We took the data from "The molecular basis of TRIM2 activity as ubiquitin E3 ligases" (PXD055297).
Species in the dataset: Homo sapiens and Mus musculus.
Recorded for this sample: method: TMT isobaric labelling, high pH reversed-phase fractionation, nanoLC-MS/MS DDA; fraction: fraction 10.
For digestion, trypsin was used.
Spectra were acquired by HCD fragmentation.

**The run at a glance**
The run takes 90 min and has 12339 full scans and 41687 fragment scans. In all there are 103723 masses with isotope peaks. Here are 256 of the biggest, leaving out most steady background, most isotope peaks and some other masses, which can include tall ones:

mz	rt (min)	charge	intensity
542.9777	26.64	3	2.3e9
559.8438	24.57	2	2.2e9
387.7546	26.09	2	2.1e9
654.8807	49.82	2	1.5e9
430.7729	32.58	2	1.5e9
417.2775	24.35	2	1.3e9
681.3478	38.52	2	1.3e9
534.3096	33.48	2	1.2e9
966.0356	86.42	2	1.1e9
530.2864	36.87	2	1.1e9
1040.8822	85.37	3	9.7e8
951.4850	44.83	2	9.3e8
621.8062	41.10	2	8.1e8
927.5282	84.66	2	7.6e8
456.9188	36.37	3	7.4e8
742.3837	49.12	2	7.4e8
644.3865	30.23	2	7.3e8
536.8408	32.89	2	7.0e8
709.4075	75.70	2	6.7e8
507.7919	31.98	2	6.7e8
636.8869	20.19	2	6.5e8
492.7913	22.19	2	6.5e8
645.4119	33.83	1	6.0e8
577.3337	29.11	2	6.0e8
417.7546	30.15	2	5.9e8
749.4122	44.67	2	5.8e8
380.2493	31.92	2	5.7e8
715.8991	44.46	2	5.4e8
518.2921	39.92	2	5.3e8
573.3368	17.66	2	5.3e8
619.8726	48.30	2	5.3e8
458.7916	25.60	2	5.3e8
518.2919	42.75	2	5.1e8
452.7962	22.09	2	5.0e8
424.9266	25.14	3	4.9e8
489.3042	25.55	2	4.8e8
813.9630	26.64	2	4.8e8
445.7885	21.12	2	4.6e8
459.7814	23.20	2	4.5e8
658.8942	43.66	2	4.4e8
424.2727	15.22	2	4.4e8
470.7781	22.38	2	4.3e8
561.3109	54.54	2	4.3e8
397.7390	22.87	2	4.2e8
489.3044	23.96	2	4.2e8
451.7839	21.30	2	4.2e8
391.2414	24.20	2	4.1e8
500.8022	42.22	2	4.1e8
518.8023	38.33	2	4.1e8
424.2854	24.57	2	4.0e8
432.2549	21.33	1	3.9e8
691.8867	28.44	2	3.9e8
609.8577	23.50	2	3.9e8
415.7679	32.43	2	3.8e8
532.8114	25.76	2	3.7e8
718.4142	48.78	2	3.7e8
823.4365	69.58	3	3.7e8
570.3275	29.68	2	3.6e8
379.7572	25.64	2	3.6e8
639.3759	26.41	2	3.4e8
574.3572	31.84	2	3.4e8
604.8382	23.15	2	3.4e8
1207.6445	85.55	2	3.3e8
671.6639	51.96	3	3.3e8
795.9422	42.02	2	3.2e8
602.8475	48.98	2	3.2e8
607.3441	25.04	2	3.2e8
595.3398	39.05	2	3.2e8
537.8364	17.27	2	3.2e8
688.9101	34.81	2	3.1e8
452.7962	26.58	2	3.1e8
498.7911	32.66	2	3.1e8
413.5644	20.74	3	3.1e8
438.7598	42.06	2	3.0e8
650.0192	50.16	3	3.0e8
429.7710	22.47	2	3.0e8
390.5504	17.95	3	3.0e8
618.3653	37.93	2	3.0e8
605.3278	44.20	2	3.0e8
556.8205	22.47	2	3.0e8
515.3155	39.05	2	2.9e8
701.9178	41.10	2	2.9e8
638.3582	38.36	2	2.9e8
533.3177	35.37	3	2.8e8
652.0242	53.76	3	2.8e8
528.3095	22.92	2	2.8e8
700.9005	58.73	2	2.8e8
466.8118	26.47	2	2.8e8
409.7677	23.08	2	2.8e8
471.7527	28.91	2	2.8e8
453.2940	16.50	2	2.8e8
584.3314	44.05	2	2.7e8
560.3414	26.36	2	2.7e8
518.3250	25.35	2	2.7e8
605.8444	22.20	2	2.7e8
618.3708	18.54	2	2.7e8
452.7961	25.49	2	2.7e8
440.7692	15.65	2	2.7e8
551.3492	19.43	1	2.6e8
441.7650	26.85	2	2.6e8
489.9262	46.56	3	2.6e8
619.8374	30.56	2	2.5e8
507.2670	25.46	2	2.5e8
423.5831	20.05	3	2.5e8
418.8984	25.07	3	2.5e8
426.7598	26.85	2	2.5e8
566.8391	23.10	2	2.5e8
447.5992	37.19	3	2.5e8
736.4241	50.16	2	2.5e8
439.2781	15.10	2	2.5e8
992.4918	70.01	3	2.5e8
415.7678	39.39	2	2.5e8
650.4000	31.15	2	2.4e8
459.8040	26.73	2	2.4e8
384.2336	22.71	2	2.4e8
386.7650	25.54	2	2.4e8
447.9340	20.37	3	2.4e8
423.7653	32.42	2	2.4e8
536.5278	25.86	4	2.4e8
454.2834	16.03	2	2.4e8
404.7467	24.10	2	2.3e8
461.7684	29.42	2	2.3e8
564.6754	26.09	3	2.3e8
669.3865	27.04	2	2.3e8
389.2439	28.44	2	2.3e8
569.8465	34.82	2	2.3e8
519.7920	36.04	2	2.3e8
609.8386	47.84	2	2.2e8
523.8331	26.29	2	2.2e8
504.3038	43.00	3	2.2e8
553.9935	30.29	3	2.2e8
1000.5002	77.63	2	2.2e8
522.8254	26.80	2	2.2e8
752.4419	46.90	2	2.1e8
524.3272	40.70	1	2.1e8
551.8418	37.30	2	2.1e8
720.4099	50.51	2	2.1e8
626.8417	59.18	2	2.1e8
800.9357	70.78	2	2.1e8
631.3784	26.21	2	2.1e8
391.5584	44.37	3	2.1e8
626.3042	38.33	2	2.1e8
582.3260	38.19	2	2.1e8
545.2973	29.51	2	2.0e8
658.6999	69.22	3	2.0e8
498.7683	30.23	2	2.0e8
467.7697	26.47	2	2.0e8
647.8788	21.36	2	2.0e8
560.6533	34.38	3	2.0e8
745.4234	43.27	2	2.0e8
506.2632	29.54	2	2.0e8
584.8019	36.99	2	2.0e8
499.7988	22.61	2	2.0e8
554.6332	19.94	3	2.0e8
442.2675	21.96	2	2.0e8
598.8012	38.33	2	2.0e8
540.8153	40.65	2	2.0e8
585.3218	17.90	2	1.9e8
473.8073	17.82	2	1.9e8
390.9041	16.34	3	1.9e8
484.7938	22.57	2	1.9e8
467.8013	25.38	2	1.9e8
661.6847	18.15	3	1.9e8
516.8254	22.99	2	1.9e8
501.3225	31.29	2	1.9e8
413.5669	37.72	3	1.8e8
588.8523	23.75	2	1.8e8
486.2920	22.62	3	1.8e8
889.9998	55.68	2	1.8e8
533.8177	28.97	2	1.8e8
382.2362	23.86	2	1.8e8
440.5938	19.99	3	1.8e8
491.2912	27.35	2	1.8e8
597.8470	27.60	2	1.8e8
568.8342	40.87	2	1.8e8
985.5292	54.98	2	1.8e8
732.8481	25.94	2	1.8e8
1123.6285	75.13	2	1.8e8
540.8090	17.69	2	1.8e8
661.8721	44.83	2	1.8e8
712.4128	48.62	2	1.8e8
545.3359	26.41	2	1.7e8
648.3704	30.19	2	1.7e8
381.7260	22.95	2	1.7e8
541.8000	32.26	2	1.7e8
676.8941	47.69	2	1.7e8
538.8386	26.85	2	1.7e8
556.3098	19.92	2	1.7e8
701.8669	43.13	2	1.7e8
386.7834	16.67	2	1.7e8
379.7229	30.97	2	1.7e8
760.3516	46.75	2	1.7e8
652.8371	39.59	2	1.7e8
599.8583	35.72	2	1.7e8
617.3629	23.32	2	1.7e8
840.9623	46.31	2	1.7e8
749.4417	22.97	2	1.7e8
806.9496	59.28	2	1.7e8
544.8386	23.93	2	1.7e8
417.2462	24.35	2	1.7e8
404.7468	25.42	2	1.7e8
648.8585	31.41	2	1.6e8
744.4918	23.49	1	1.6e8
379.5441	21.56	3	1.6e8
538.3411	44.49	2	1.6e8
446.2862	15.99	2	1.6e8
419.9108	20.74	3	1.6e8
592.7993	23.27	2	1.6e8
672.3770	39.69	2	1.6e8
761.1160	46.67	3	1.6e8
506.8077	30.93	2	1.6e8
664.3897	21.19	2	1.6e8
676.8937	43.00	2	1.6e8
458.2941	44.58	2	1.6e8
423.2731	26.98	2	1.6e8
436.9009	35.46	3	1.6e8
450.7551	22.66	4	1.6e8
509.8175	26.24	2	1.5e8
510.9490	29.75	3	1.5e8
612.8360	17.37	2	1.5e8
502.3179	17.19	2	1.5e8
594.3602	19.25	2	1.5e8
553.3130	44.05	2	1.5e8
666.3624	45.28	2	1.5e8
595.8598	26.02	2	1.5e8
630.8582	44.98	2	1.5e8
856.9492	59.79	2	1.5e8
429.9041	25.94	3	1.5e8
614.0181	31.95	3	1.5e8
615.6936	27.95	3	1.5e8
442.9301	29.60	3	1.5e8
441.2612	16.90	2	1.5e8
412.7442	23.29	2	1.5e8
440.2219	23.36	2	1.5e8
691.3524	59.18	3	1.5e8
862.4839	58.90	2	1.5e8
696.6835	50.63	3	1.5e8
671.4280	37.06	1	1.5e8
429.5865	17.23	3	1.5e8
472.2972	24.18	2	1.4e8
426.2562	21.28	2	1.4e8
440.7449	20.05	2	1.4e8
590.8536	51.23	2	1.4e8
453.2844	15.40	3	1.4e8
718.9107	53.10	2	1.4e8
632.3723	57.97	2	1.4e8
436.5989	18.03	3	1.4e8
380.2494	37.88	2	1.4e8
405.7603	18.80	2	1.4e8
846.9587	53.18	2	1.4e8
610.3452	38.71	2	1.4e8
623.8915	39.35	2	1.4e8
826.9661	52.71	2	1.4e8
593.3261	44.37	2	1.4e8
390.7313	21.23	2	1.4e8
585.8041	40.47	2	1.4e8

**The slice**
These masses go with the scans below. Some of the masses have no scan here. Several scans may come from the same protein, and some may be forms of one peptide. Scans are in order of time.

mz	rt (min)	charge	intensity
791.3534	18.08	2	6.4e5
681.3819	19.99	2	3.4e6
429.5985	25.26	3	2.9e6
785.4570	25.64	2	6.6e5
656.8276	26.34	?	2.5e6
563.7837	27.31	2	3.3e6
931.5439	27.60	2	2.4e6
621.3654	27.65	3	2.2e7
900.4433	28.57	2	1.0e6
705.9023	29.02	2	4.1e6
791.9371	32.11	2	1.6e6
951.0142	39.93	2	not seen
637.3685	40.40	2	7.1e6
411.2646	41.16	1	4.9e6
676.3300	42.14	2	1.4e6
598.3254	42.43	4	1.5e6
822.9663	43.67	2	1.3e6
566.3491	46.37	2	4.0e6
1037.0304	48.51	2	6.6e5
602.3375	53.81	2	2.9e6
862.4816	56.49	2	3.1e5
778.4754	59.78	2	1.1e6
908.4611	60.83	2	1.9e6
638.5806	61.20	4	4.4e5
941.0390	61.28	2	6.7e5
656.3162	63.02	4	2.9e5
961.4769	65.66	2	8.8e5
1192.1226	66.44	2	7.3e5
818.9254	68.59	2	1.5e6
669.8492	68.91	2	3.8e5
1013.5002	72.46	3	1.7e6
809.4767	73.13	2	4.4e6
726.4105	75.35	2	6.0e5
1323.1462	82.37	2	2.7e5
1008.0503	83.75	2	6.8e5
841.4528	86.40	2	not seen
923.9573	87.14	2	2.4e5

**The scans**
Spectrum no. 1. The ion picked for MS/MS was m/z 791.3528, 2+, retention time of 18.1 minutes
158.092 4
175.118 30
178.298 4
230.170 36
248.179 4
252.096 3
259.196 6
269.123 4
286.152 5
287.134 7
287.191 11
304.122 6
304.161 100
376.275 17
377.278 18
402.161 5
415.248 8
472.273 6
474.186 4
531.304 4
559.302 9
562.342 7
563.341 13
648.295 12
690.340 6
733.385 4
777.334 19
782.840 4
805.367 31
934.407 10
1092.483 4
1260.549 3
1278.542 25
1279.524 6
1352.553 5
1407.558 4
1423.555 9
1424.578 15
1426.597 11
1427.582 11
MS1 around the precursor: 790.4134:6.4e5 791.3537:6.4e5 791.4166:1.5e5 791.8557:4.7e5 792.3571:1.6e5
ID: (tmt)-GQGSMDEGTADER (99%)
Protein: Lysosome membrane protein 2 (Scarb2, O35114)
Peak labels: y1-NH3 158.092, y1 175.118, intact tag 230.170, a1 259.196, y2-H2O 286.152, y2-NH3 287.134, b1 287.191, y2 304.161, y3-NH3 402.161, b2 415.248, b3 472.273, a4 531.304, b4 559.302, y6 648.295, b5 690.340, y7 777.334, precursor-NH3^2+ 782.840, b6 805.367, b7 934.407, b9 1092.483, b11 1278.542

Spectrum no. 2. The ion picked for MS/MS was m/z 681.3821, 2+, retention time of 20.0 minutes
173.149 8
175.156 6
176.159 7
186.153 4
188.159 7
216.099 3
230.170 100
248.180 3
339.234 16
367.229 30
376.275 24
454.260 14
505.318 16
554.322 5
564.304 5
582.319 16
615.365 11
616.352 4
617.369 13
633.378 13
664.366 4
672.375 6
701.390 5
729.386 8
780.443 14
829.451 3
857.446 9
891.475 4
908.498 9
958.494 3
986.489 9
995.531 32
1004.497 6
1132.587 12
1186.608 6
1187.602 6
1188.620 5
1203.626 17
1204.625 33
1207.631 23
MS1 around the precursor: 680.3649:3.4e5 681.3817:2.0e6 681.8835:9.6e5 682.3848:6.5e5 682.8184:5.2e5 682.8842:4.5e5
ID: (tmt)-HSQFQEK(tmt) (99%)
Protein: SEC23-interacting protein (Sec23ip, Q6NZC7)
Peak labels: internal SQ 216.099, intact tag 230.170, a1 339.234, b1 367.229, y1 376.275, b2 454.260, y2 505.318, a3 554.322, b3-H2O 564.304, b3 582.319, y3-H2O 615.365, y3-NH3 616.352, y3 633.378, precursor-H2O^2+ 672.375, a4 701.390, b4 729.386, y4 780.443, a5 829.451, b5 857.446, y5-NH3 891.475, y5 908.498, a6 958.494, b6 986.489, y6 995.531

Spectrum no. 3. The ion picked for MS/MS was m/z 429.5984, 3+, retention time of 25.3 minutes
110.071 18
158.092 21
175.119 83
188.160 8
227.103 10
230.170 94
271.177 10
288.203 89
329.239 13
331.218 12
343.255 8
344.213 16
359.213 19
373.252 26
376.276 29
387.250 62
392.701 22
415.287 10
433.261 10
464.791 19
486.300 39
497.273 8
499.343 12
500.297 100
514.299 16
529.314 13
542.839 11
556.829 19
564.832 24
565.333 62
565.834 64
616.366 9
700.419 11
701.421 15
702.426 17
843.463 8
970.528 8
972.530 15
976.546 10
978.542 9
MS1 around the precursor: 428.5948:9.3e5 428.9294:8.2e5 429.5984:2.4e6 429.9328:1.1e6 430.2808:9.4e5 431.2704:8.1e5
ID: (tmt)-EGK(tmt)PELR (95%)
Protein: Formin-binding protein 1 (Fnbp1, Q80TY0)
Peak labels: y1-NH3 158.092, y1 175.119, internal PE 227.103, intact tag 230.170, y2-NH3 271.177, y2 288.203, a1 331.218, b1 359.213, b3^2+ 387.250, internal GK(tmt) 415.287, y6^2+ 464.791, y4-NH3 497.273, b5^2+ 500.297, y4 514.299

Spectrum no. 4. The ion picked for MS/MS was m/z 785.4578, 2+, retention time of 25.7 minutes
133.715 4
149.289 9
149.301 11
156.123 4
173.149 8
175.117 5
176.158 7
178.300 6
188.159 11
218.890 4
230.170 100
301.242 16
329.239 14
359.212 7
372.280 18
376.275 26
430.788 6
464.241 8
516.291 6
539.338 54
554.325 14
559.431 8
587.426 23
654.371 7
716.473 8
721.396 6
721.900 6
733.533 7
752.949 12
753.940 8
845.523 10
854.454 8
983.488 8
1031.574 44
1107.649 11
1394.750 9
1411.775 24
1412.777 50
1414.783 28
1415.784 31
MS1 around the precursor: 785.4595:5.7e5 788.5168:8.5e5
ID: (tmt)-K(tmt)EEADYK(tmt) (98%)
Protein: Dynein axonemal light chain 4 (Dnal4, Q9DCM4)
Peak labels: intact tag 230.170, y1 376.275, b5^2+ 516.291, y2 539.338, a1 559.431, b1 587.426, y3 654.371, b2 716.473, b3 845.523, y5 854.454, y6 983.488, b5 1031.574

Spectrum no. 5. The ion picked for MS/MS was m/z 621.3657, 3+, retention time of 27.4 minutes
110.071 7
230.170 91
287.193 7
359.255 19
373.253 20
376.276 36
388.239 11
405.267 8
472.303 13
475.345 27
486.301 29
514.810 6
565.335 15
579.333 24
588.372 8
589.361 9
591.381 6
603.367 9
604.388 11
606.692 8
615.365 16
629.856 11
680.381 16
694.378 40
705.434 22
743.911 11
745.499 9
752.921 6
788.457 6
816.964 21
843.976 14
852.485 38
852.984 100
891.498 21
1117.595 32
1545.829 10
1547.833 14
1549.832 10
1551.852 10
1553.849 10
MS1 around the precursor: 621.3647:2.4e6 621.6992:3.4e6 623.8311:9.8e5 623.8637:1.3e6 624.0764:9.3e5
ID: (tmt)-GTK(tmt)PEGETEVK(tmt) (99%)
Protein: Spermatid perinuclear RNA-binding protein (Strbp, Q91WM1)
Peak labels: intact tag 230.170, b1 287.193, b3^2+ 373.253, y1 376.276, b2 388.239, y2 475.345, b5^2+ 486.301, b6^2+ 514.810, b7^2+ 579.333, y3 604.388, precursor-H2O^3+ 615.365, b8^2+ 629.856, b9^2+ 694.378, y4 705.434, b10^2+ 743.911, b3 745.499, y10^2+ 788.457, y6 891.498, y8 1117.595

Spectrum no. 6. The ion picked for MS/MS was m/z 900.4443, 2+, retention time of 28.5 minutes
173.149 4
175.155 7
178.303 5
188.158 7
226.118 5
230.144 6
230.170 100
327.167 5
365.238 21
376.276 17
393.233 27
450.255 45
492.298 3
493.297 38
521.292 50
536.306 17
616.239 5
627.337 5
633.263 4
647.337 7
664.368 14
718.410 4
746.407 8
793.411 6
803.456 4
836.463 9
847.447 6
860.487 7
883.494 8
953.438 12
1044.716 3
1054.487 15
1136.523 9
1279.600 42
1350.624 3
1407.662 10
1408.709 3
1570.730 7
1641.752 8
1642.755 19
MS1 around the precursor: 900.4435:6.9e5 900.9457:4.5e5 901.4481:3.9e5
ID: (tmt)-YGAPQTC(cam)EQC(cam)K(tmt) (99%)
Protein: Protein FAM76B (Fam76b, Q80XP8)
Peak labels: internal PQ 226.118, intact tag 230.170, internal PQT 327.167, a1 365.238, y1 376.276, b1 393.233, b2 450.255, a3 493.297, b3 521.292, y2 536.306, internal PQTC(cam)E 616.239, y3-NH3 647.337, y3 664.368, a5 718.410, b5 746.407, y4 793.411, b6 847.447, y5 953.438, y6 1054.487, b8 1136.523, y8 1279.600, y9 1350.624, y10 1407.662

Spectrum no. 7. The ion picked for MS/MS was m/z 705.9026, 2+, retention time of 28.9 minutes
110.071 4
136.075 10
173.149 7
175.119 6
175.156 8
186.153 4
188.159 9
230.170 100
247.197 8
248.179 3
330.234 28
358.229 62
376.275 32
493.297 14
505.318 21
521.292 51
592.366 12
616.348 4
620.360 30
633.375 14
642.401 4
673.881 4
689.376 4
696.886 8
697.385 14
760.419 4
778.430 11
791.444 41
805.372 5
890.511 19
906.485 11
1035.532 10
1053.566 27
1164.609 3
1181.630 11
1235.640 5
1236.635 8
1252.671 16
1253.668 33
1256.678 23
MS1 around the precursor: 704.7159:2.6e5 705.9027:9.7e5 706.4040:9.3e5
ID: (tmt)-QYVSAQEK(tmt) (99%)
Protein: GPI alpha-1,2-mannosyltransferase 3 (Pigb, Q9JJQ0)
Peak labels: imm. Y 136.075, intact tag 230.170, a1 330.234, b1 358.229, y1 376.275, a2 493.297, y2 505.318, b2 521.292, a3 592.366, y3-NH3 616.348, b3 620.360, y3 633.375, b4-H2O 689.376, precursor-NH3^2+ 697.385, b5-H2O 760.419, b5 778.430, y5 791.444, y6 890.511, b6 906.485, b7 1035.532

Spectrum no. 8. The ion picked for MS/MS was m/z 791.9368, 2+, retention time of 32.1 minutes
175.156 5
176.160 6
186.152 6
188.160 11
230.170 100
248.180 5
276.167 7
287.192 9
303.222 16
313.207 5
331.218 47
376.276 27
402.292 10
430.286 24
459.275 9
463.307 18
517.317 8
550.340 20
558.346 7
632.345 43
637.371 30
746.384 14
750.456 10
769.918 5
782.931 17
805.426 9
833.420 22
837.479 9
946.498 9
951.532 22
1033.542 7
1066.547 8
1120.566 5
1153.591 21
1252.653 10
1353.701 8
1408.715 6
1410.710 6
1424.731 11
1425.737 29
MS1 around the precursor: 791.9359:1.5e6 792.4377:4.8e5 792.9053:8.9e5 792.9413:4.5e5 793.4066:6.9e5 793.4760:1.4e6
ID: (tmt)-TVSDNSLSSSK(tmt) (99%)
Protein: Formin-binding protein 1 (Fnbp1, Q80TY0)
Peak labels: intact tag 230.170, a1 303.222, b1 331.218, y1 376.276, a2 402.292, b2 430.286, y2 463.307, b3 517.317, y3 550.340, b4 632.345, y4 637.371, b5 746.384, y5 750.456, precursor-H2O^2+ 782.931, a6 805.426, b6 833.420, b7 946.498, y7 951.532, b8 1033.542, b9 1120.566, y9 1153.591, y10 1252.653

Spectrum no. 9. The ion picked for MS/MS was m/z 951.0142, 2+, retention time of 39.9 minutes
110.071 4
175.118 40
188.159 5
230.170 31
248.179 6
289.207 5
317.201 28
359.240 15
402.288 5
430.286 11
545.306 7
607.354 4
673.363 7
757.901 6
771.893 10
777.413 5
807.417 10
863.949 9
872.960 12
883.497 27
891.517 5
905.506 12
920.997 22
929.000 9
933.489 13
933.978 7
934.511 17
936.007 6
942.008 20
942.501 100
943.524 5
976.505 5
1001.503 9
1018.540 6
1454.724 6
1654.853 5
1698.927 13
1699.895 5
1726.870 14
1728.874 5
ID: (tmt)-SIGTC(cam)NRPLGAGEALR (99%)
Protein: Spermatid perinuclear RNA-binding protein (Strbp, Q91WM1)
Peak labels: y1 175.118, intact tag 230.170, a1 289.207, b1 317.201, y3 359.240, a2 402.288, b2 430.286, y5 545.306, y7 673.363, b13^2+ 771.893, b14^2+ 807.417, b15^2+ 863.949, y9 883.497, precursor-H2O^2+ 942.008, precursor-NH3^2+ 942.501, b7-NH3 1001.503, b7 1018.540, y14-NH3 1454.724

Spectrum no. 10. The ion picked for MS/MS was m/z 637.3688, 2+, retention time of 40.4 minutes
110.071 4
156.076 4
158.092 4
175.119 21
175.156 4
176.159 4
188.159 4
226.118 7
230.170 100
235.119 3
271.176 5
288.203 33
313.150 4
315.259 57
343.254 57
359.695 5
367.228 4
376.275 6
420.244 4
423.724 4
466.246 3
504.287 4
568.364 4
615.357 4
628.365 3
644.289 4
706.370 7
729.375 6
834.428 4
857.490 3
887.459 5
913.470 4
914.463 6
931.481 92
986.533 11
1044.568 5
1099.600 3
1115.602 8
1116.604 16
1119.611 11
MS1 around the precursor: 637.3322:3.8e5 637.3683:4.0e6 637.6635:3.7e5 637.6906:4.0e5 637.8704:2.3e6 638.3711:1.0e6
ID: (tmt)-IPQSTTELR (99%)
Protein: Slit homolog 1 protein (Slit1, Q80TR4)
Peak labels: y1-NH3 158.092, y1 175.119, internal PQ 226.118, intact tag 230.170, y2-NH3 271.176, y2 288.203, internal PQS 313.150, a1 315.259, b1 343.254, y8^2+ 466.246, b3 568.364, precursor-H2O^2+ 628.365, internal PQSTTE 644.289, y6 706.370, y7 834.428, b6 857.490, y8-H2O 913.470, y8-NH3 914.463, y8 931.481, b7 986.533

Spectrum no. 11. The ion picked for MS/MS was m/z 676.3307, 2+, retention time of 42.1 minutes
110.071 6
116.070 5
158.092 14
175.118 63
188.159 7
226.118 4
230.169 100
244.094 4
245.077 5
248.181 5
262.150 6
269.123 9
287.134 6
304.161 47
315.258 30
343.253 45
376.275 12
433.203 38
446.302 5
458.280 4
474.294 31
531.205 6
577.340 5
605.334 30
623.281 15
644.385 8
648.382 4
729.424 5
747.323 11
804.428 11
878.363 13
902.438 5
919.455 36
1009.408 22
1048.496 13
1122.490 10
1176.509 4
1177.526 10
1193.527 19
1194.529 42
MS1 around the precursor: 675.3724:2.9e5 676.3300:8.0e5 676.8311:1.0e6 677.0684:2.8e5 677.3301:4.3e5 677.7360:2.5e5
ID: (tmt)-LMMAQDEER (99%)
Protein: Exportin-T (Xpot, Q9CRT8)
Peak labels: y1-NH3 158.092, y1 175.118, intact tag 230.169, internal QD 244.094, internal DE 245.077, y2-NH3 287.134, y2 304.161, a1 315.258, b1 343.253, y3 433.203, a2 446.302, b2 474.294, y4-NH3 531.205, a3 577.340, b3 605.334, y6 747.323, b5 804.428, y7 878.363, b6 919.455, y8 1009.408, b7 1048.496

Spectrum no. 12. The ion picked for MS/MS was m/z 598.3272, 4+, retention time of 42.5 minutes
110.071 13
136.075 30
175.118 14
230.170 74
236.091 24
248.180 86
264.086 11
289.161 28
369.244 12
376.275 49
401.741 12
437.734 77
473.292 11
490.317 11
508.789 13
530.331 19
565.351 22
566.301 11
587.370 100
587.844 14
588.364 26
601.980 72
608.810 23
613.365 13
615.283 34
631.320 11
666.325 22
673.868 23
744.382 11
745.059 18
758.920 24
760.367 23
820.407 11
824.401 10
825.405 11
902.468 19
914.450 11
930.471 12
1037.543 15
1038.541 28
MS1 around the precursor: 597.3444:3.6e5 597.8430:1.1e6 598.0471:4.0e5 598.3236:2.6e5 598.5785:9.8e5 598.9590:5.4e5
ID: (tmt)-RPFEDGLGDDK(tmt)DPNK(tmt) (99%)
Protein: Spermatid perinuclear RNA-binding protein (Strbp, Q91WM1)
Peak labels: intact tag 230.170, y1 376.275, b5^2+ 437.734, y2-NH3 473.292, y2 490.317, y5^2+ 530.331, y3 587.370, y6^2+ 587.844, b12^3+ 601.980, b9^2+ 608.810, b3-NH3 613.365, b10^2+ 666.325, y8^2+ 673.868, y10^2+ 758.920, b12^2+ 902.468, b6-NH3 914.450

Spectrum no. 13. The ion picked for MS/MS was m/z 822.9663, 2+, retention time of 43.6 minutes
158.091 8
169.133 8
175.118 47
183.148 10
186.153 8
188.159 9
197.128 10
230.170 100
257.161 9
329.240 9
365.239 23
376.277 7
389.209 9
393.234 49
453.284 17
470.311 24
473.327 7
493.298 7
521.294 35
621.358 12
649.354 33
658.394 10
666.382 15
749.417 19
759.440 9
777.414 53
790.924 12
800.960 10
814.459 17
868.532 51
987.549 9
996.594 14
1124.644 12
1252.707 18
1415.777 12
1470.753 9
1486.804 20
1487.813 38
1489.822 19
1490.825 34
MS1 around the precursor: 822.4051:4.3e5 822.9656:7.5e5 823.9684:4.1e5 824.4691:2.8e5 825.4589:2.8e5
ID: (tmt)-YQQQPISTPVVR (99%)
Protein: AT-rich interactive domain-containing protein 2 (Arid2, E9Q7E2)
Peak labels: y1-NH3 158.091, internal PV-CO 169.133, y1 175.118, internal PV 197.128, intact tag 230.170, y2-NH3 257.161, a1 365.239, b1 393.234, y4-NH3 453.284, y4 470.311, a2 493.298, b2 521.294, a3 621.358, b3 649.354, y6 658.394, a4 749.417, b4 777.414, precursor-NH3^2+ 814.459, y8 868.532, b6 987.549, y9 996.594, y10 1124.644, y11 1252.707

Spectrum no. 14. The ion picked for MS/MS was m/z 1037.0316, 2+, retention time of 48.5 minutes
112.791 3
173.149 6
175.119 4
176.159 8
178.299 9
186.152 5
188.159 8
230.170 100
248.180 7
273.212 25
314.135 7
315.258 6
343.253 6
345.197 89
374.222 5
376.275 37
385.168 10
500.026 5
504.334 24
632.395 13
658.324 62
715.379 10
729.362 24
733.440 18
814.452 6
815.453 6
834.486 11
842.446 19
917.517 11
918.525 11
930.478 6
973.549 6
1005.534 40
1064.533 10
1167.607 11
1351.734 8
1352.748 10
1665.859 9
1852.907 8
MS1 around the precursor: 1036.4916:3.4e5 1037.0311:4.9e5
ID: (tmt)-DPTDALSYM(ox)TTQQK(tmt) (99%)
Protein: Spermatid perinuclear RNA-binding protein (Strbp, Q91WM1)
Peak labels: intact tag 230.170, internal PTD 314.135, b1 345.197, y1 376.275, internal PTDA 385.168, y2 504.334, y3 632.395, b4 658.324, b5 729.362, y4 733.440, a6 814.452, a6 isotope 815.453, y5 834.486, b6 842.446, y10-CH4SO 1351.734, y10-CH4SO isotope 1352.748

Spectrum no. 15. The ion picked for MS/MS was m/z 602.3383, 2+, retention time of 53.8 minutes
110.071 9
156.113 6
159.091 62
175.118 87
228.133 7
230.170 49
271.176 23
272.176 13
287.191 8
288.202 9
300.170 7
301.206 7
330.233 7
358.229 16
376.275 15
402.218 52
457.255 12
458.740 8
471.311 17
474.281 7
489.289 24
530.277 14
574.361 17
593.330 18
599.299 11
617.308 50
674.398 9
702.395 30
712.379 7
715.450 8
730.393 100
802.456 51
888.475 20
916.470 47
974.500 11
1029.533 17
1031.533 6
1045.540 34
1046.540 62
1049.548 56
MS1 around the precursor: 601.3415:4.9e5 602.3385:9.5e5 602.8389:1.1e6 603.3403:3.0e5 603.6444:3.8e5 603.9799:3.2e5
ID: (tmt)-GDQSLWIR (99%)
Protein: Netrin-1 (Ntn1, O09118)
Peak labels: imm. W 159.091, y1 175.118, intact tag 230.170, y2-NH3 271.176, internal LW-CO 272.176, b1 287.191, y2 288.202, internal LW 300.170, b2 402.218, y3-NH3 457.255, y3 474.281, b3 530.277, precursor-H2O^2+ 593.330, b4-H2O 599.299, b4 617.308, y5 674.398, a5 702.395, b5-H2O 712.379, b5 730.393, y6 802.456, a6 888.475, b6 916.470

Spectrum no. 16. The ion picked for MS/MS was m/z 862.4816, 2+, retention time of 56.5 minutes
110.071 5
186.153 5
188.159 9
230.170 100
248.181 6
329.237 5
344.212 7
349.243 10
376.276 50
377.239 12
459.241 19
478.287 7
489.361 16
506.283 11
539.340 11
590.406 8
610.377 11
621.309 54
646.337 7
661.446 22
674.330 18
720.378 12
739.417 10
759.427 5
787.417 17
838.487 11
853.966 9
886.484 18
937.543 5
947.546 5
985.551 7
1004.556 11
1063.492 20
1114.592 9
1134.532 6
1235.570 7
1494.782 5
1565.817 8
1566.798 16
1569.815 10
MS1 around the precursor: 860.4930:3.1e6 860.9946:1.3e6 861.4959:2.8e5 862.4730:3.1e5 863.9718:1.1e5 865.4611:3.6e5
ID: (tmt)-NDSQLVVEAYK(tmt) (99%)
Protein: Formin-binding protein 1 (Fnbp1, Q80TY0)
Peak labels: intact tag 230.170, b1 344.212, y1 376.276, b2 459.241, y2 539.340, y3 610.377, a4 646.337, b4 674.330, y4 739.417, b5 787.417, y5 838.487, precursor-NH3^2+ 853.966, b6 886.484, b7 985.551, b8 1114.592
Probably mixed in: (tmt)-FEDVGGNDATLK(tmt), 2+, precursor 862.47. Ions: y2 489.361, b2 506.283, y3 590.406, b3 621.309, y4 661.446, b4 720.378, y8 1004.556, b8 1063.492, b9 1134.532, b10 1235.570

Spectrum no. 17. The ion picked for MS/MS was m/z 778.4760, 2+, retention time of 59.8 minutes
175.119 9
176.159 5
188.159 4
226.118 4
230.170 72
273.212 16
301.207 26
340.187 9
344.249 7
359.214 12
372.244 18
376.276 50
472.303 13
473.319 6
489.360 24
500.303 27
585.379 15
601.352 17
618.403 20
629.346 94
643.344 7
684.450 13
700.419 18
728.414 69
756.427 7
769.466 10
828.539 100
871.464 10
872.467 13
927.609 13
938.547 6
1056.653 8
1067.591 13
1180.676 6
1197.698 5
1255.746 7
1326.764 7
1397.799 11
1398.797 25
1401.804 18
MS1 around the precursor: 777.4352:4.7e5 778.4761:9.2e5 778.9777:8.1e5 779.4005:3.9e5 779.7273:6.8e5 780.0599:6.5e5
ID: (tmt)-AAQEVPIEIK(tmt) (99%)
Protein: Acyl-coenzyme A thioesterase 8 (Acot8, P58137)
Peak labels: intact tag 230.170, a1 273.212, b1 301.207, internal PIE 340.187, a2 344.249, b2 372.244, y1 376.276, a3 472.303, y2 489.360, b3 500.303, a4 601.352, y3 618.403, b4 629.346, a5 700.419, b5 728.414, precursor-H2O^2+ 769.466, y5 828.539, y6 927.609, b7 938.547, y7 1056.653, b8 1067.591, b9 1180.676, y9 1255.746

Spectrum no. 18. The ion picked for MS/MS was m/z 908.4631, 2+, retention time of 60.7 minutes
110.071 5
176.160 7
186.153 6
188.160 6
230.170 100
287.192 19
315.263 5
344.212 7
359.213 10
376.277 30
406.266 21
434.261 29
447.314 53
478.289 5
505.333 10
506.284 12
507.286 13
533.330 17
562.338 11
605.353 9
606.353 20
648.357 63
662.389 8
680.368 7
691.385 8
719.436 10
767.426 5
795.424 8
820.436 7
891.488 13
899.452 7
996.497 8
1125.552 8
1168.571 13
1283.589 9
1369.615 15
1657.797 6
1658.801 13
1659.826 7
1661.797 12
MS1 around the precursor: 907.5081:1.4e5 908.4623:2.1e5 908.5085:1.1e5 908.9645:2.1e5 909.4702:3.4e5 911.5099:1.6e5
ID: (tmt)-GFVDFNSEEDAK(tmt) (99%)
Protein: Nucleolin (Ncl, P09405)
Peak labels: intact tag 230.170, b1 287.192, y1 376.277, a2 406.266, b2 434.261, y2 447.314, a3 505.333, b3 533.330, y3 562.338, b4 648.357, y4 691.385, a5 767.426, b5 795.424, precursor-H2O^2+ 899.452, b7 996.497, b8 1125.552, y8 1168.571, y9 1283.589, b10 1369.615

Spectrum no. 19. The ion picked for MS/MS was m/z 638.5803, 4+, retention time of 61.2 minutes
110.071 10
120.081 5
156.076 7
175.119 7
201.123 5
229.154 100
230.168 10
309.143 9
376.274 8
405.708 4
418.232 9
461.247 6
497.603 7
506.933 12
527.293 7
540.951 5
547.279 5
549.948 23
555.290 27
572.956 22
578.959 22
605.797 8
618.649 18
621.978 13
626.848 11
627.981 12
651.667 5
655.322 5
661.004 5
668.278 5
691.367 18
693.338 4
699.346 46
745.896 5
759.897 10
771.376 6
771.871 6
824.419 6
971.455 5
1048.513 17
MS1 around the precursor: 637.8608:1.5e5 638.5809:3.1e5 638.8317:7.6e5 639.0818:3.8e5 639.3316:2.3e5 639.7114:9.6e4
ID: (tmt)-GMHPNK(tmt)EEHESFVDINPL (99%)
Protein: Lysosome membrane protein 2 (Scarb2, O35114)
Peak labels: imm. H 110.071, imm. F 120.081, y2 229.154, intact tag 230.168, b2 418.232, b8^3+ 461.247, b9^3+ 506.933, a3 527.293, b10^3+ 549.948, b3 555.290, b11^3+ 578.959, b7^2+ 626.848, b12^3+ 627.981, b13^3+ 661.004, b8^2+ 691.367, b14^3+ 699.346, b9^2+ 759.897, b10^2+ 824.419, b14^2+ 1048.513

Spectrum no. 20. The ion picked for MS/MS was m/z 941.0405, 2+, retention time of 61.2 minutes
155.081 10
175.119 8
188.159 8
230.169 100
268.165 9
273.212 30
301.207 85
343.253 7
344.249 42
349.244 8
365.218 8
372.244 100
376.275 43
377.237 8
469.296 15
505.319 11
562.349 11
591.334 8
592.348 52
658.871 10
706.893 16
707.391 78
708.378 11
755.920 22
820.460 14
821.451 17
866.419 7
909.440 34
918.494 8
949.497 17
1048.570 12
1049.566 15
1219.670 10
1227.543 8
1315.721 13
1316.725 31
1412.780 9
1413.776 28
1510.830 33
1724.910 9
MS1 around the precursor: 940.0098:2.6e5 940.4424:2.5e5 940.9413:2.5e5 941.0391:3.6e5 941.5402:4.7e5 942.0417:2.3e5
ID: (tmt)-AAPPPGIVEIDSEK(tmt) (99%)
Protein: AT-rich interactive domain-containing protein 2 (Arid2, E9Q7E2)
Peak labels: internal PG 155.081, intact tag 230.169, internal PGI 268.165, a1 273.212, b1 301.207, a2 344.249, internal PPGI 365.218, b2 372.244, y1 376.275, b3 469.296, y2 505.319, y3 592.348, y11^2+ 706.893, y5 820.460, y6 949.497, y7 1048.570, y7 isotope 1049.566, y10 1315.721, y11 1412.780

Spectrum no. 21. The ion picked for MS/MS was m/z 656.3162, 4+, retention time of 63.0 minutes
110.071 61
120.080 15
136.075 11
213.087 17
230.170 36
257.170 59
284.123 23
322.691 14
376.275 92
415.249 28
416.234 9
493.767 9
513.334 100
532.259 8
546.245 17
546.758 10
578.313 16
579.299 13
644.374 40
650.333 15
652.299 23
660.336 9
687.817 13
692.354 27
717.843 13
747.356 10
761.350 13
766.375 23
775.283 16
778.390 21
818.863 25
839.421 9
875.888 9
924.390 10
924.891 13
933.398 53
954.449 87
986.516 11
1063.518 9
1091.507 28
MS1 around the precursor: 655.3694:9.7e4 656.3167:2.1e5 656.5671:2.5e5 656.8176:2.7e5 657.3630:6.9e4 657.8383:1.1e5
ID: (tmt)-GQYNFDHPDAFDNDLMHK(tmt) (99%)
Protein: Uridine-cytidine kinase 1 (Uck1, P52623)
Peak labels: imm. H 110.071, imm. F 120.080, imm. Y 136.075, internal PD 213.087, intact tag 230.170, y2^2+ 257.170, internal PDA 284.123, y3^2+ 322.691, y1 376.275, b2 415.249, y6^2+ 493.767, y2 513.334, b3 578.313, y3 644.374, b9^2+ 652.299, y9^2+ 660.336, b10^2+ 687.817, b4 692.354, y10^2+ 717.843, b11^2+ 761.350, y11^2+ 766.375, b12^2+ 818.863, b5 839.421, b13^2+ 875.888, b14-H2O^2+ 924.390, b14-NH3^2+ 924.891, b14^2+ 933.398, b6 954.449, a7 1063.518, b7 1091.507

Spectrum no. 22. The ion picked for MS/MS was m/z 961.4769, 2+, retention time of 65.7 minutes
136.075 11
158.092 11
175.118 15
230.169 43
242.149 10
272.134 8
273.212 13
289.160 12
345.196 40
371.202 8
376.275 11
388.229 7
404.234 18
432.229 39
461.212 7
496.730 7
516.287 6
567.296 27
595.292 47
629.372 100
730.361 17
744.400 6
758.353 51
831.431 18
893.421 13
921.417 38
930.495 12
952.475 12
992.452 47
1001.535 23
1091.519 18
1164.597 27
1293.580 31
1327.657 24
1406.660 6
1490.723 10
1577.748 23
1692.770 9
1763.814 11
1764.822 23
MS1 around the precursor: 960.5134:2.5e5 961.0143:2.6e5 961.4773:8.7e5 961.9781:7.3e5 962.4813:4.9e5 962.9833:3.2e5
ID: (tmt)-DSYYYAVSDLQVGGR (99%)
Protein: Netrin-1 (Ntn1, O09118)
Peak labels: imm. Y 136.075, y1-NH3 158.092, y1 175.118, intact tag 230.169, internal LQ 242.149, y3-NH3 272.134, y3 289.160, b1 345.196, y4-NH3 371.202, y4 388.229, a2 404.234, b2 432.229, y5 516.287, a3 567.296, b3 595.292, y6 629.372, a4 730.361, y7 744.400, b4 758.353, y8 831.431, a5 893.421, b5 921.417, y9 930.495, precursor-H2O^2+ 952.475, b6 992.452, y10 1001.535, b7 1091.519, y11 1164.597, b9 1293.580, y12 1327.657, b10 1406.660, y13 1490.723, y14 1577.748

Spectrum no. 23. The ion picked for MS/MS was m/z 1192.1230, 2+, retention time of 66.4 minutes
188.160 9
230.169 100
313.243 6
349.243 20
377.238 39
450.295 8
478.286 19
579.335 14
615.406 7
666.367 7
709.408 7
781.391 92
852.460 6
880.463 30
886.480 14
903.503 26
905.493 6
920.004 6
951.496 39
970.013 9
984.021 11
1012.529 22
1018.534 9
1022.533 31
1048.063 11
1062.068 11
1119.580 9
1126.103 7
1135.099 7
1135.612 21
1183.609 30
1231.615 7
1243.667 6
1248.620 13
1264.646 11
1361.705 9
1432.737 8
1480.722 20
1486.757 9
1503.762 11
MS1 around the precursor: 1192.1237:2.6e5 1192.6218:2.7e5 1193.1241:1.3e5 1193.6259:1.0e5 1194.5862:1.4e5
ID: (tmt)-FTTSDVAAIETDK(tmt)EGVQN (99%)
Protein: Hexokinase-1 (Hk1, P17710)
Peak labels: intact tag 230.169, a1 349.243, b1 377.238, a2 450.295, b2 478.286, b3 579.335, b4 666.367, b5 781.391, a6 852.460, b6 880.463, y6-NH3 886.480, y6 903.503, b7 951.496, b14^2+ 984.021, b15^2+ 1012.529, y7 1018.534, b8 1022.533, b16^2+ 1062.068, y8 1119.580, b17^2+ 1126.103, b9 1135.612, precursor-NH3^2+ 1183.609, y9-NH3 1231.615, y9 1248.620, b10 1264.646, y10 1361.705, y11 1432.737, b12 1480.722, y12-NH3 1486.757, y12 1503.762

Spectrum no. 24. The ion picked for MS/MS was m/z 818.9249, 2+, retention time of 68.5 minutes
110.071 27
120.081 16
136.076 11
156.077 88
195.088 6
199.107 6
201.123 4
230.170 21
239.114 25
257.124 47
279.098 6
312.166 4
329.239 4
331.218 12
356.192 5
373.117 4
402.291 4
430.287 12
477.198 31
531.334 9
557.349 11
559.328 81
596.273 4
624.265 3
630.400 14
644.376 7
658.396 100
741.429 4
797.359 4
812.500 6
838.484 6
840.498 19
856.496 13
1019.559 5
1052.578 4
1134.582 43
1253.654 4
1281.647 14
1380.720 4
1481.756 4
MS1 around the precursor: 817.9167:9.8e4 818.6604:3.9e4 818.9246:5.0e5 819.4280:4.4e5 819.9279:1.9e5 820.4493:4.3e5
ID: (tmt)-TVEVPTYDFVTH (99%)
Protein: Uridine-cytidine kinase 1 (Uck1, P52623)
Peak labels: imm. H 110.071, imm. F 120.081, imm. Y 136.076, y1 156.077, internal PT 199.107, internal VT 201.123, intact tag 230.170, y2-H2O 239.114, y2 257.124, internal YD 279.098, b1 331.218, y3 356.192, a2 402.291, b2 430.287, internal PTYD 477.198, a3 531.334, b3 559.328, internal PTYDF 624.265, a4 630.400, b4 658.396, b6-H2O 838.484, b6 856.496, b7 1019.559, b8 1134.582, a9 1253.654, b9 1281.647, b10 1380.720, b11 1481.756

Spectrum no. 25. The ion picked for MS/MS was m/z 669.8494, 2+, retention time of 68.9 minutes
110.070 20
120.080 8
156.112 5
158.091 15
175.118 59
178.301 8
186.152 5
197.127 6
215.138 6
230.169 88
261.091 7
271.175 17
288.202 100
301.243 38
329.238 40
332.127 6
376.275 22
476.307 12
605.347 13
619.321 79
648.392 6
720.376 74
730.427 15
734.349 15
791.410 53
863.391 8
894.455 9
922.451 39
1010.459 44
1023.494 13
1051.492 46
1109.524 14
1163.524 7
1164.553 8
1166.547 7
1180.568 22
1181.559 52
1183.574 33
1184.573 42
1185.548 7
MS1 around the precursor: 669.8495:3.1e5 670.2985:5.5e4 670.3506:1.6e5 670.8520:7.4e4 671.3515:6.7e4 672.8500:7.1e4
ID: (tmt)-VFEDAMEIR (99%)
Protein: Nucleolin (Ncl, P09405)
Peak labels: imm. F 120.080, y1-NH3 158.091, y1 175.118, intact tag 230.169, internal ME 261.091, y2-NH3 271.175, y2 288.202, a1 301.243, b1 329.238, internal AME 332.127, b2 476.307, b3 605.347, y5 619.321, b4 720.376, y6 734.349, b5 791.410, y7 863.391, a6 894.455, b6 922.451, y8 1010.459, a7 1023.494, b7 1051.492

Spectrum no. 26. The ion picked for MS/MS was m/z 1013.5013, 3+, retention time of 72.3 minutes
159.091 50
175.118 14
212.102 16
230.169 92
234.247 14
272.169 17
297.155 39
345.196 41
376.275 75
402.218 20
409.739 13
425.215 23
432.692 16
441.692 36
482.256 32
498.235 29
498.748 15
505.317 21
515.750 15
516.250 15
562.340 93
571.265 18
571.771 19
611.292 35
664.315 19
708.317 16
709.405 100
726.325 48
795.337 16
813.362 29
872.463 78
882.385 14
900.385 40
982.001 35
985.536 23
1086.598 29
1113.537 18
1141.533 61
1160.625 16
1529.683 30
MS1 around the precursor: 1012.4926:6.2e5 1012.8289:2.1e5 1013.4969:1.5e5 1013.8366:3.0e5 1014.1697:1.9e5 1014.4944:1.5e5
ID: (tmt)-DHEDSSLQWSNPAQQTLYFGEK(tmt) (99%)
Protein: Cell adhesion molecule 3 (Cadm3, Q99N28)
Peak labels: imm. W 159.091, internal NP 212.102, intact tag 230.169, internal PAQ 297.155, b1 345.196, y1 376.275, internal PAQQ 425.215, b6-H2O^2+ 441.692, b2 482.256, b7-H2O^2+ 498.235, y2 505.317, y3 562.340, b8^2+ 571.265, b8^2+ isotope 571.771, b3 611.292, b9^2+ 664.315, b4-H2O 708.317, y4 709.405, b4 726.325, b5-H2O 795.337, b5 813.362, y5 872.463, b6-H2O 882.385, b6 900.385, y7 1086.598, a8 1113.537, b8 1141.533

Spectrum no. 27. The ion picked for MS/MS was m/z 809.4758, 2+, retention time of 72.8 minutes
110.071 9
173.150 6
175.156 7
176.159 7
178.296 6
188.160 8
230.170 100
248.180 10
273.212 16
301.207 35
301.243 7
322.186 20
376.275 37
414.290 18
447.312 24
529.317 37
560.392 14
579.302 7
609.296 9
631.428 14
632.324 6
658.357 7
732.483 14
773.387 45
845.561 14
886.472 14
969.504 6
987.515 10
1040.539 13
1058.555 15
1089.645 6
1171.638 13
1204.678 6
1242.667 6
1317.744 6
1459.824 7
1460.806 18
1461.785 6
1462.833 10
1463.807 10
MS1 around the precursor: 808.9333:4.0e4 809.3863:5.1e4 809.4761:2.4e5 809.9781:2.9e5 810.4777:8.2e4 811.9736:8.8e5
ID: (tmt)-AIDEDLTALAK(tmt) (99%)
Protein: TRAF2 and NCK-interacting protein kinase (TNIK, Q9UKE5, Homo sapiens)
Peak labels: intact tag 230.170, a1 273.212, b1 301.207, y1 376.275, b2 414.290, y2 447.312, b3 529.317, y3 560.392, y4 631.428, b4 658.357, y5 732.483, b5 773.387, y6 845.561, b6 886.472, b7-H2O 969.504, b7 987.515, b8-H2O 1040.539, b8 1058.555, y8 1089.645, b9 1171.638, y9 1204.678, b10 1242.667, y10 1317.744

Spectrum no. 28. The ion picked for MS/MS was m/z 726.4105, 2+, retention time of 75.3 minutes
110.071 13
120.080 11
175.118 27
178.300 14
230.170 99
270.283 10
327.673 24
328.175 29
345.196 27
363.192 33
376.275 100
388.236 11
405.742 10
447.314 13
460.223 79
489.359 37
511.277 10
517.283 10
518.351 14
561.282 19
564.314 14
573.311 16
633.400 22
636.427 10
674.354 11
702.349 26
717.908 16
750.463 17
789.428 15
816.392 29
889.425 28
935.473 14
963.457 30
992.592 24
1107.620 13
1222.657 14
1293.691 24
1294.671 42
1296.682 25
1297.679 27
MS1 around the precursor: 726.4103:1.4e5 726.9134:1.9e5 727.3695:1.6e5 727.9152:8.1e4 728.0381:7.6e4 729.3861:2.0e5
ID: (tmt)-DDLENFLK(tmt) (99%)
Protein: ADAM metallopeptidase with thrombospondin type 1 motif 17 (Adamts17, E9Q4D1)
Peak labels: imm. F 120.080, intact tag 230.170, b1 345.196, y1 376.275, b2 460.223, y2 489.359, b3 573.311, y3 636.427, a4 674.354, b4 702.349, y4 750.463, b5 816.392, b6 963.457, y6 992.592, y7 1107.620

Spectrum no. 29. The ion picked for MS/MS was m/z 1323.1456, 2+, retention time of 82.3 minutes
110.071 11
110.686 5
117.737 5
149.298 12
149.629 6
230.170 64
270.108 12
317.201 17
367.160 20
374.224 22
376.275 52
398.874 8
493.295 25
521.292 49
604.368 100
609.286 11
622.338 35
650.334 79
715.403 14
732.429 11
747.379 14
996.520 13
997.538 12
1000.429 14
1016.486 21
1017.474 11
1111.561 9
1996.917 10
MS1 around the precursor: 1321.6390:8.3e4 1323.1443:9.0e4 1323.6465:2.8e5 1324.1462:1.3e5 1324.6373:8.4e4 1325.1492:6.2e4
ID: (tmt)-SGFEPPGDIEFEDYTQPMK(tmt) (99%)
Protein: Formin-binding protein 1 (Fnbp1, Q80TY0)
Peak labels: intact tag 230.170, internal PGD 270.108, b1 317.201, internal PPGD 367.160, b2 374.224, y1 376.275, a3 493.295, b3 521.292, y3 604.368, internal PPGDIE 609.286, a4 622.338, b4 650.334, y4-NH3 715.403, y4 732.429, b5 747.379, b8 1016.486, y7 1111.561

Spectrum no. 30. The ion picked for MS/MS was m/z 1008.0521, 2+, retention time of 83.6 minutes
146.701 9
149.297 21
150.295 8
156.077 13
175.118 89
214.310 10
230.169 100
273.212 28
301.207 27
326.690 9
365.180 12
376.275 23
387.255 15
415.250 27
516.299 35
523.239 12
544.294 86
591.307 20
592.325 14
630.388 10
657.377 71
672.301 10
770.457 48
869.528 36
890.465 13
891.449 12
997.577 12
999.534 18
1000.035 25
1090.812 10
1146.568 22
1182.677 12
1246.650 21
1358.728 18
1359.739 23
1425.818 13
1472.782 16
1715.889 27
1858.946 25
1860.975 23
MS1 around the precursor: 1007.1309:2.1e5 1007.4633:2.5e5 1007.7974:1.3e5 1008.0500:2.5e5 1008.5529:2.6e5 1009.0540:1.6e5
ID: (tmt)-ANEILVQQGLESLTDR (99%)
Protein: Disks large-associated protein 5 (Dlgap5, Q8K4R9)
Peak labels: y1 175.118, intact tag 230.169, a1 273.212, b1 301.207, a2 387.255, b2 415.250, a3 516.299, b3 544.294, y5 591.307, b4 657.377, b5 770.457, b6 869.528, y8 890.465, b7 997.577, precursor-NH3^2+ 999.534, precursor-NH3^2+ isotope 1000.035, y10 1146.568, b9 1182.677, y12 1358.728, y12 isotope 1359.739

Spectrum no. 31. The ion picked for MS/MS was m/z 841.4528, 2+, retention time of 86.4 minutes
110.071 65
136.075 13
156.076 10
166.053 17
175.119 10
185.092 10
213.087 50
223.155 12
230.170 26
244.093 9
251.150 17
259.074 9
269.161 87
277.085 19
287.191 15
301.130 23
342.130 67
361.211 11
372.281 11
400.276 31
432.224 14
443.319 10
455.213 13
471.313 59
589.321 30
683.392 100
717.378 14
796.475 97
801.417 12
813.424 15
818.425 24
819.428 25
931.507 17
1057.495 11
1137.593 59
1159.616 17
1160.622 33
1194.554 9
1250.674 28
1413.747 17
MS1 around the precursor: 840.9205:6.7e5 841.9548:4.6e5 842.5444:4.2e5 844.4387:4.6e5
ID: (tmt)-GLAPDLPEDLYHL (99%)
Protein: Small ribosomal subunit protein uS15 (Rps13, P62301)
Peak labels: imm. H 110.071, imm. Y 136.075, internal PD-CO 185.092, internal PD 213.087, intact tag 230.170, y2-H2O 251.150, y2 269.161, b1 287.191, internal YH 301.130, internal PED 342.130, a2 372.281, b2 400.276, y3 432.224, a3 443.319, internal DLPE 455.213, b3 471.313, b5 683.392, b6 796.475, b9 1137.593, b10 1250.674, b11 1413.747

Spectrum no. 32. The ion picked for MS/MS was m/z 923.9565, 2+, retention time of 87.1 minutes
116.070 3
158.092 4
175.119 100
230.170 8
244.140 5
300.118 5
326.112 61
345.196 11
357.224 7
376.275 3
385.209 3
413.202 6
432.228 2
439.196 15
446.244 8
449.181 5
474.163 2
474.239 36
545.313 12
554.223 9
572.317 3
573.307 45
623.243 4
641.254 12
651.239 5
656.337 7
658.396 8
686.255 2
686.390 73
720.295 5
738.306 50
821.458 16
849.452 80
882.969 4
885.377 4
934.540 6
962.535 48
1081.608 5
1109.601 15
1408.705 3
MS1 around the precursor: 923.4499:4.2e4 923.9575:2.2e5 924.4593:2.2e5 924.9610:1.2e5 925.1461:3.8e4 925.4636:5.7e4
ID: (tmt)-DEVLYLFPSDLC(triox)R (90%)
Protein: Lysosome membrane protein 2 (Scarb2, O35114)
Peak labels: y1-NH3 158.092, y1 175.119, intact tag 230.170, internal PSD 300.118, y2 326.112, b1 345.196, internal PSDL 413.202, y3 439.196, a2 446.244, b2 474.239, a3 545.313, y4 554.223, b3 573.307, y5-H2O 623.243, y5 641.254, a4 658.396, b4 686.390, y6-H2O 720.295, y6 738.306, a5 821.458, b5 849.452, y7 885.377, a6 934.540, b6 962.535, a7 1081.608, b7 1109.601, b10 1408.705

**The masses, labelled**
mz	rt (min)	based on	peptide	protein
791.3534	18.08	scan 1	(tmt)-GQGSMDEGTADER	Scarb2
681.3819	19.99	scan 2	(tmt)-HSQFQEK(tmt)	Sec23ip
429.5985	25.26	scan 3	(tmt)-EGK(tmt)PELR	Fnbp1
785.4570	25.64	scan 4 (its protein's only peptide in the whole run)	(tmt)-K(tmt)EEADYK(tmt)	Dnal4 (rests on one peptide)
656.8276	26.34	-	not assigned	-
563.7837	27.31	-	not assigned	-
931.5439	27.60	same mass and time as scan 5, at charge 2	(tmt)-GTK(tmt)PEGETEVK(tmt)	Strbp
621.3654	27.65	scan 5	(tmt)-GTK(tmt)PEGETEVK(tmt)	Strbp
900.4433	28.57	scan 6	(tmt)-YGAPQTC(cam)EQC(cam)K(tmt)	Fam76b
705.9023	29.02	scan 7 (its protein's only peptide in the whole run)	(tmt)-QYVSAQEK(tmt)	Pigb (rests on one peptide)
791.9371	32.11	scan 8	(tmt)-TVSDNSLSSSK(tmt)	Fnbp1
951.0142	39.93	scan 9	(tmt)-SIGTC(cam)NRPLGAGEALR	Strbp
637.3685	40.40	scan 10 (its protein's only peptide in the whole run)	(tmt)-IPQSTTELR	Slit1 (rests on one peptide)
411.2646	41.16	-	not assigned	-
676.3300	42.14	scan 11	(tmt)-LMMAQDEER	Xpot
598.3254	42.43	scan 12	(tmt)-RPFEDGLGDDK(tmt)DPNK(tmt)	Strbp
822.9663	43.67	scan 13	(tmt)-YQQQPISTPVVR	Arid2
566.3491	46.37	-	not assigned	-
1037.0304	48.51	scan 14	(tmt)-DPTDALSYM(ox)TTQQK(tmt)	Strbp
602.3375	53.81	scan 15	(tmt)-GDQSLWIR	Ntn1
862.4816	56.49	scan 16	(tmt)-NDSQLVVEAYK(tmt)	Fnbp1
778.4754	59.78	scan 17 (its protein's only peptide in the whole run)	(tmt)-AAQEVPIEIK(tmt)	Acot8 (rests on one peptide)
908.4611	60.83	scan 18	(tmt)-GFVDFNSEEDAK(tmt)	Ncl
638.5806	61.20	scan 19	(tmt)-GMHPNK(tmt)EEHESFVDINPL	Scarb2
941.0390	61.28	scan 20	(tmt)-AAPPPGIVEIDSEK(tmt)	Arid2
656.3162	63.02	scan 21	(tmt)-GQYNFDHPDAFDNDLMHK(tmt)	Uck1
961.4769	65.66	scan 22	(tmt)-DSYYYAVSDLQVGGR	Ntn1
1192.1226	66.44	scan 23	(tmt)-FTTSDVAAIETDK(tmt)EGVQN	Hk1
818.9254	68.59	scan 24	(tmt)-TVEVPTYDFVTH	Uck1
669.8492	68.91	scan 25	(tmt)-VFEDAMEIR	Ncl
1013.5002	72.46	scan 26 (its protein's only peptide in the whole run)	(tmt)-DHEDSSLQWSNPAQQTLYFGEK(tmt)	Cadm3 (rests on one peptide)
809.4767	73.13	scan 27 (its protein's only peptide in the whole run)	(tmt)-AIDEDLTALAK(tmt)	TNIK (rests on one peptide)
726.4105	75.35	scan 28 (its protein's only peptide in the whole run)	(tmt)-DDLENFLK(tmt)	Adamts17 (rests on one peptide)
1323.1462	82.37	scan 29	(tmt)-SGFEPPGDIEFEDYTQPMK(tmt)	Fnbp1
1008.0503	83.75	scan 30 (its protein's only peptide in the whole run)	(tmt)-ANEILVQQGLESLTDR	Dlgap5 (rests on one peptide)
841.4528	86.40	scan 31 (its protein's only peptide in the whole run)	(tmt)-GLAPDLPEDLYHL	Rps13 (rests on one peptide)
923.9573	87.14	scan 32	(tmt)-DEVLYLFPSDLC(triox)R	Scarb2

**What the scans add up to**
- Scans 1, 19 and 32: 3 peptides of Lysosome membrane protein 2 (Scarb2, O35114). These scans cover residues 263-275, 355-372 and 460-472 of its 478 residues.
- Scans 3, 8, 16 and 29: 4 peptides of Formin-binding protein 1 (Fnbp1, Q80TY0). These scans cover residues 263-292 and 294-311 of its 616 residues.
- Scans 5, 9, 12 and 14: 4 peptides of Spermatid perinuclear RNA-binding protein (Strbp, Q91WM1). These scans cover residues 55-65, 250-265, 290-303 and 357-371 of its 672 residues.
- Scans 13 and 20: 2 peptides of AT-rich interactive domain-containing protein 2 (Arid2, E9Q7E2). These scans cover residues 509-522 and 612-623 of its 1828 residues.
- Scans 15 and 22: 2 peptides of Netrin-1 (Ntn1, O09118). These scans cover residues 270-284 and 531-538 of its 604 residues.
- Scans 18 and 25: 2 peptides of Nucleolin (Ncl, P09405). These scans cover residues 414-422 and 610-621 of its 707 residues.
- Scans 21 and 24: 2 peptides of Uridine-cytidine kinase 1 (Uck1, P52623). These scans cover residues 82-99 and 109-120 of its 277 residues.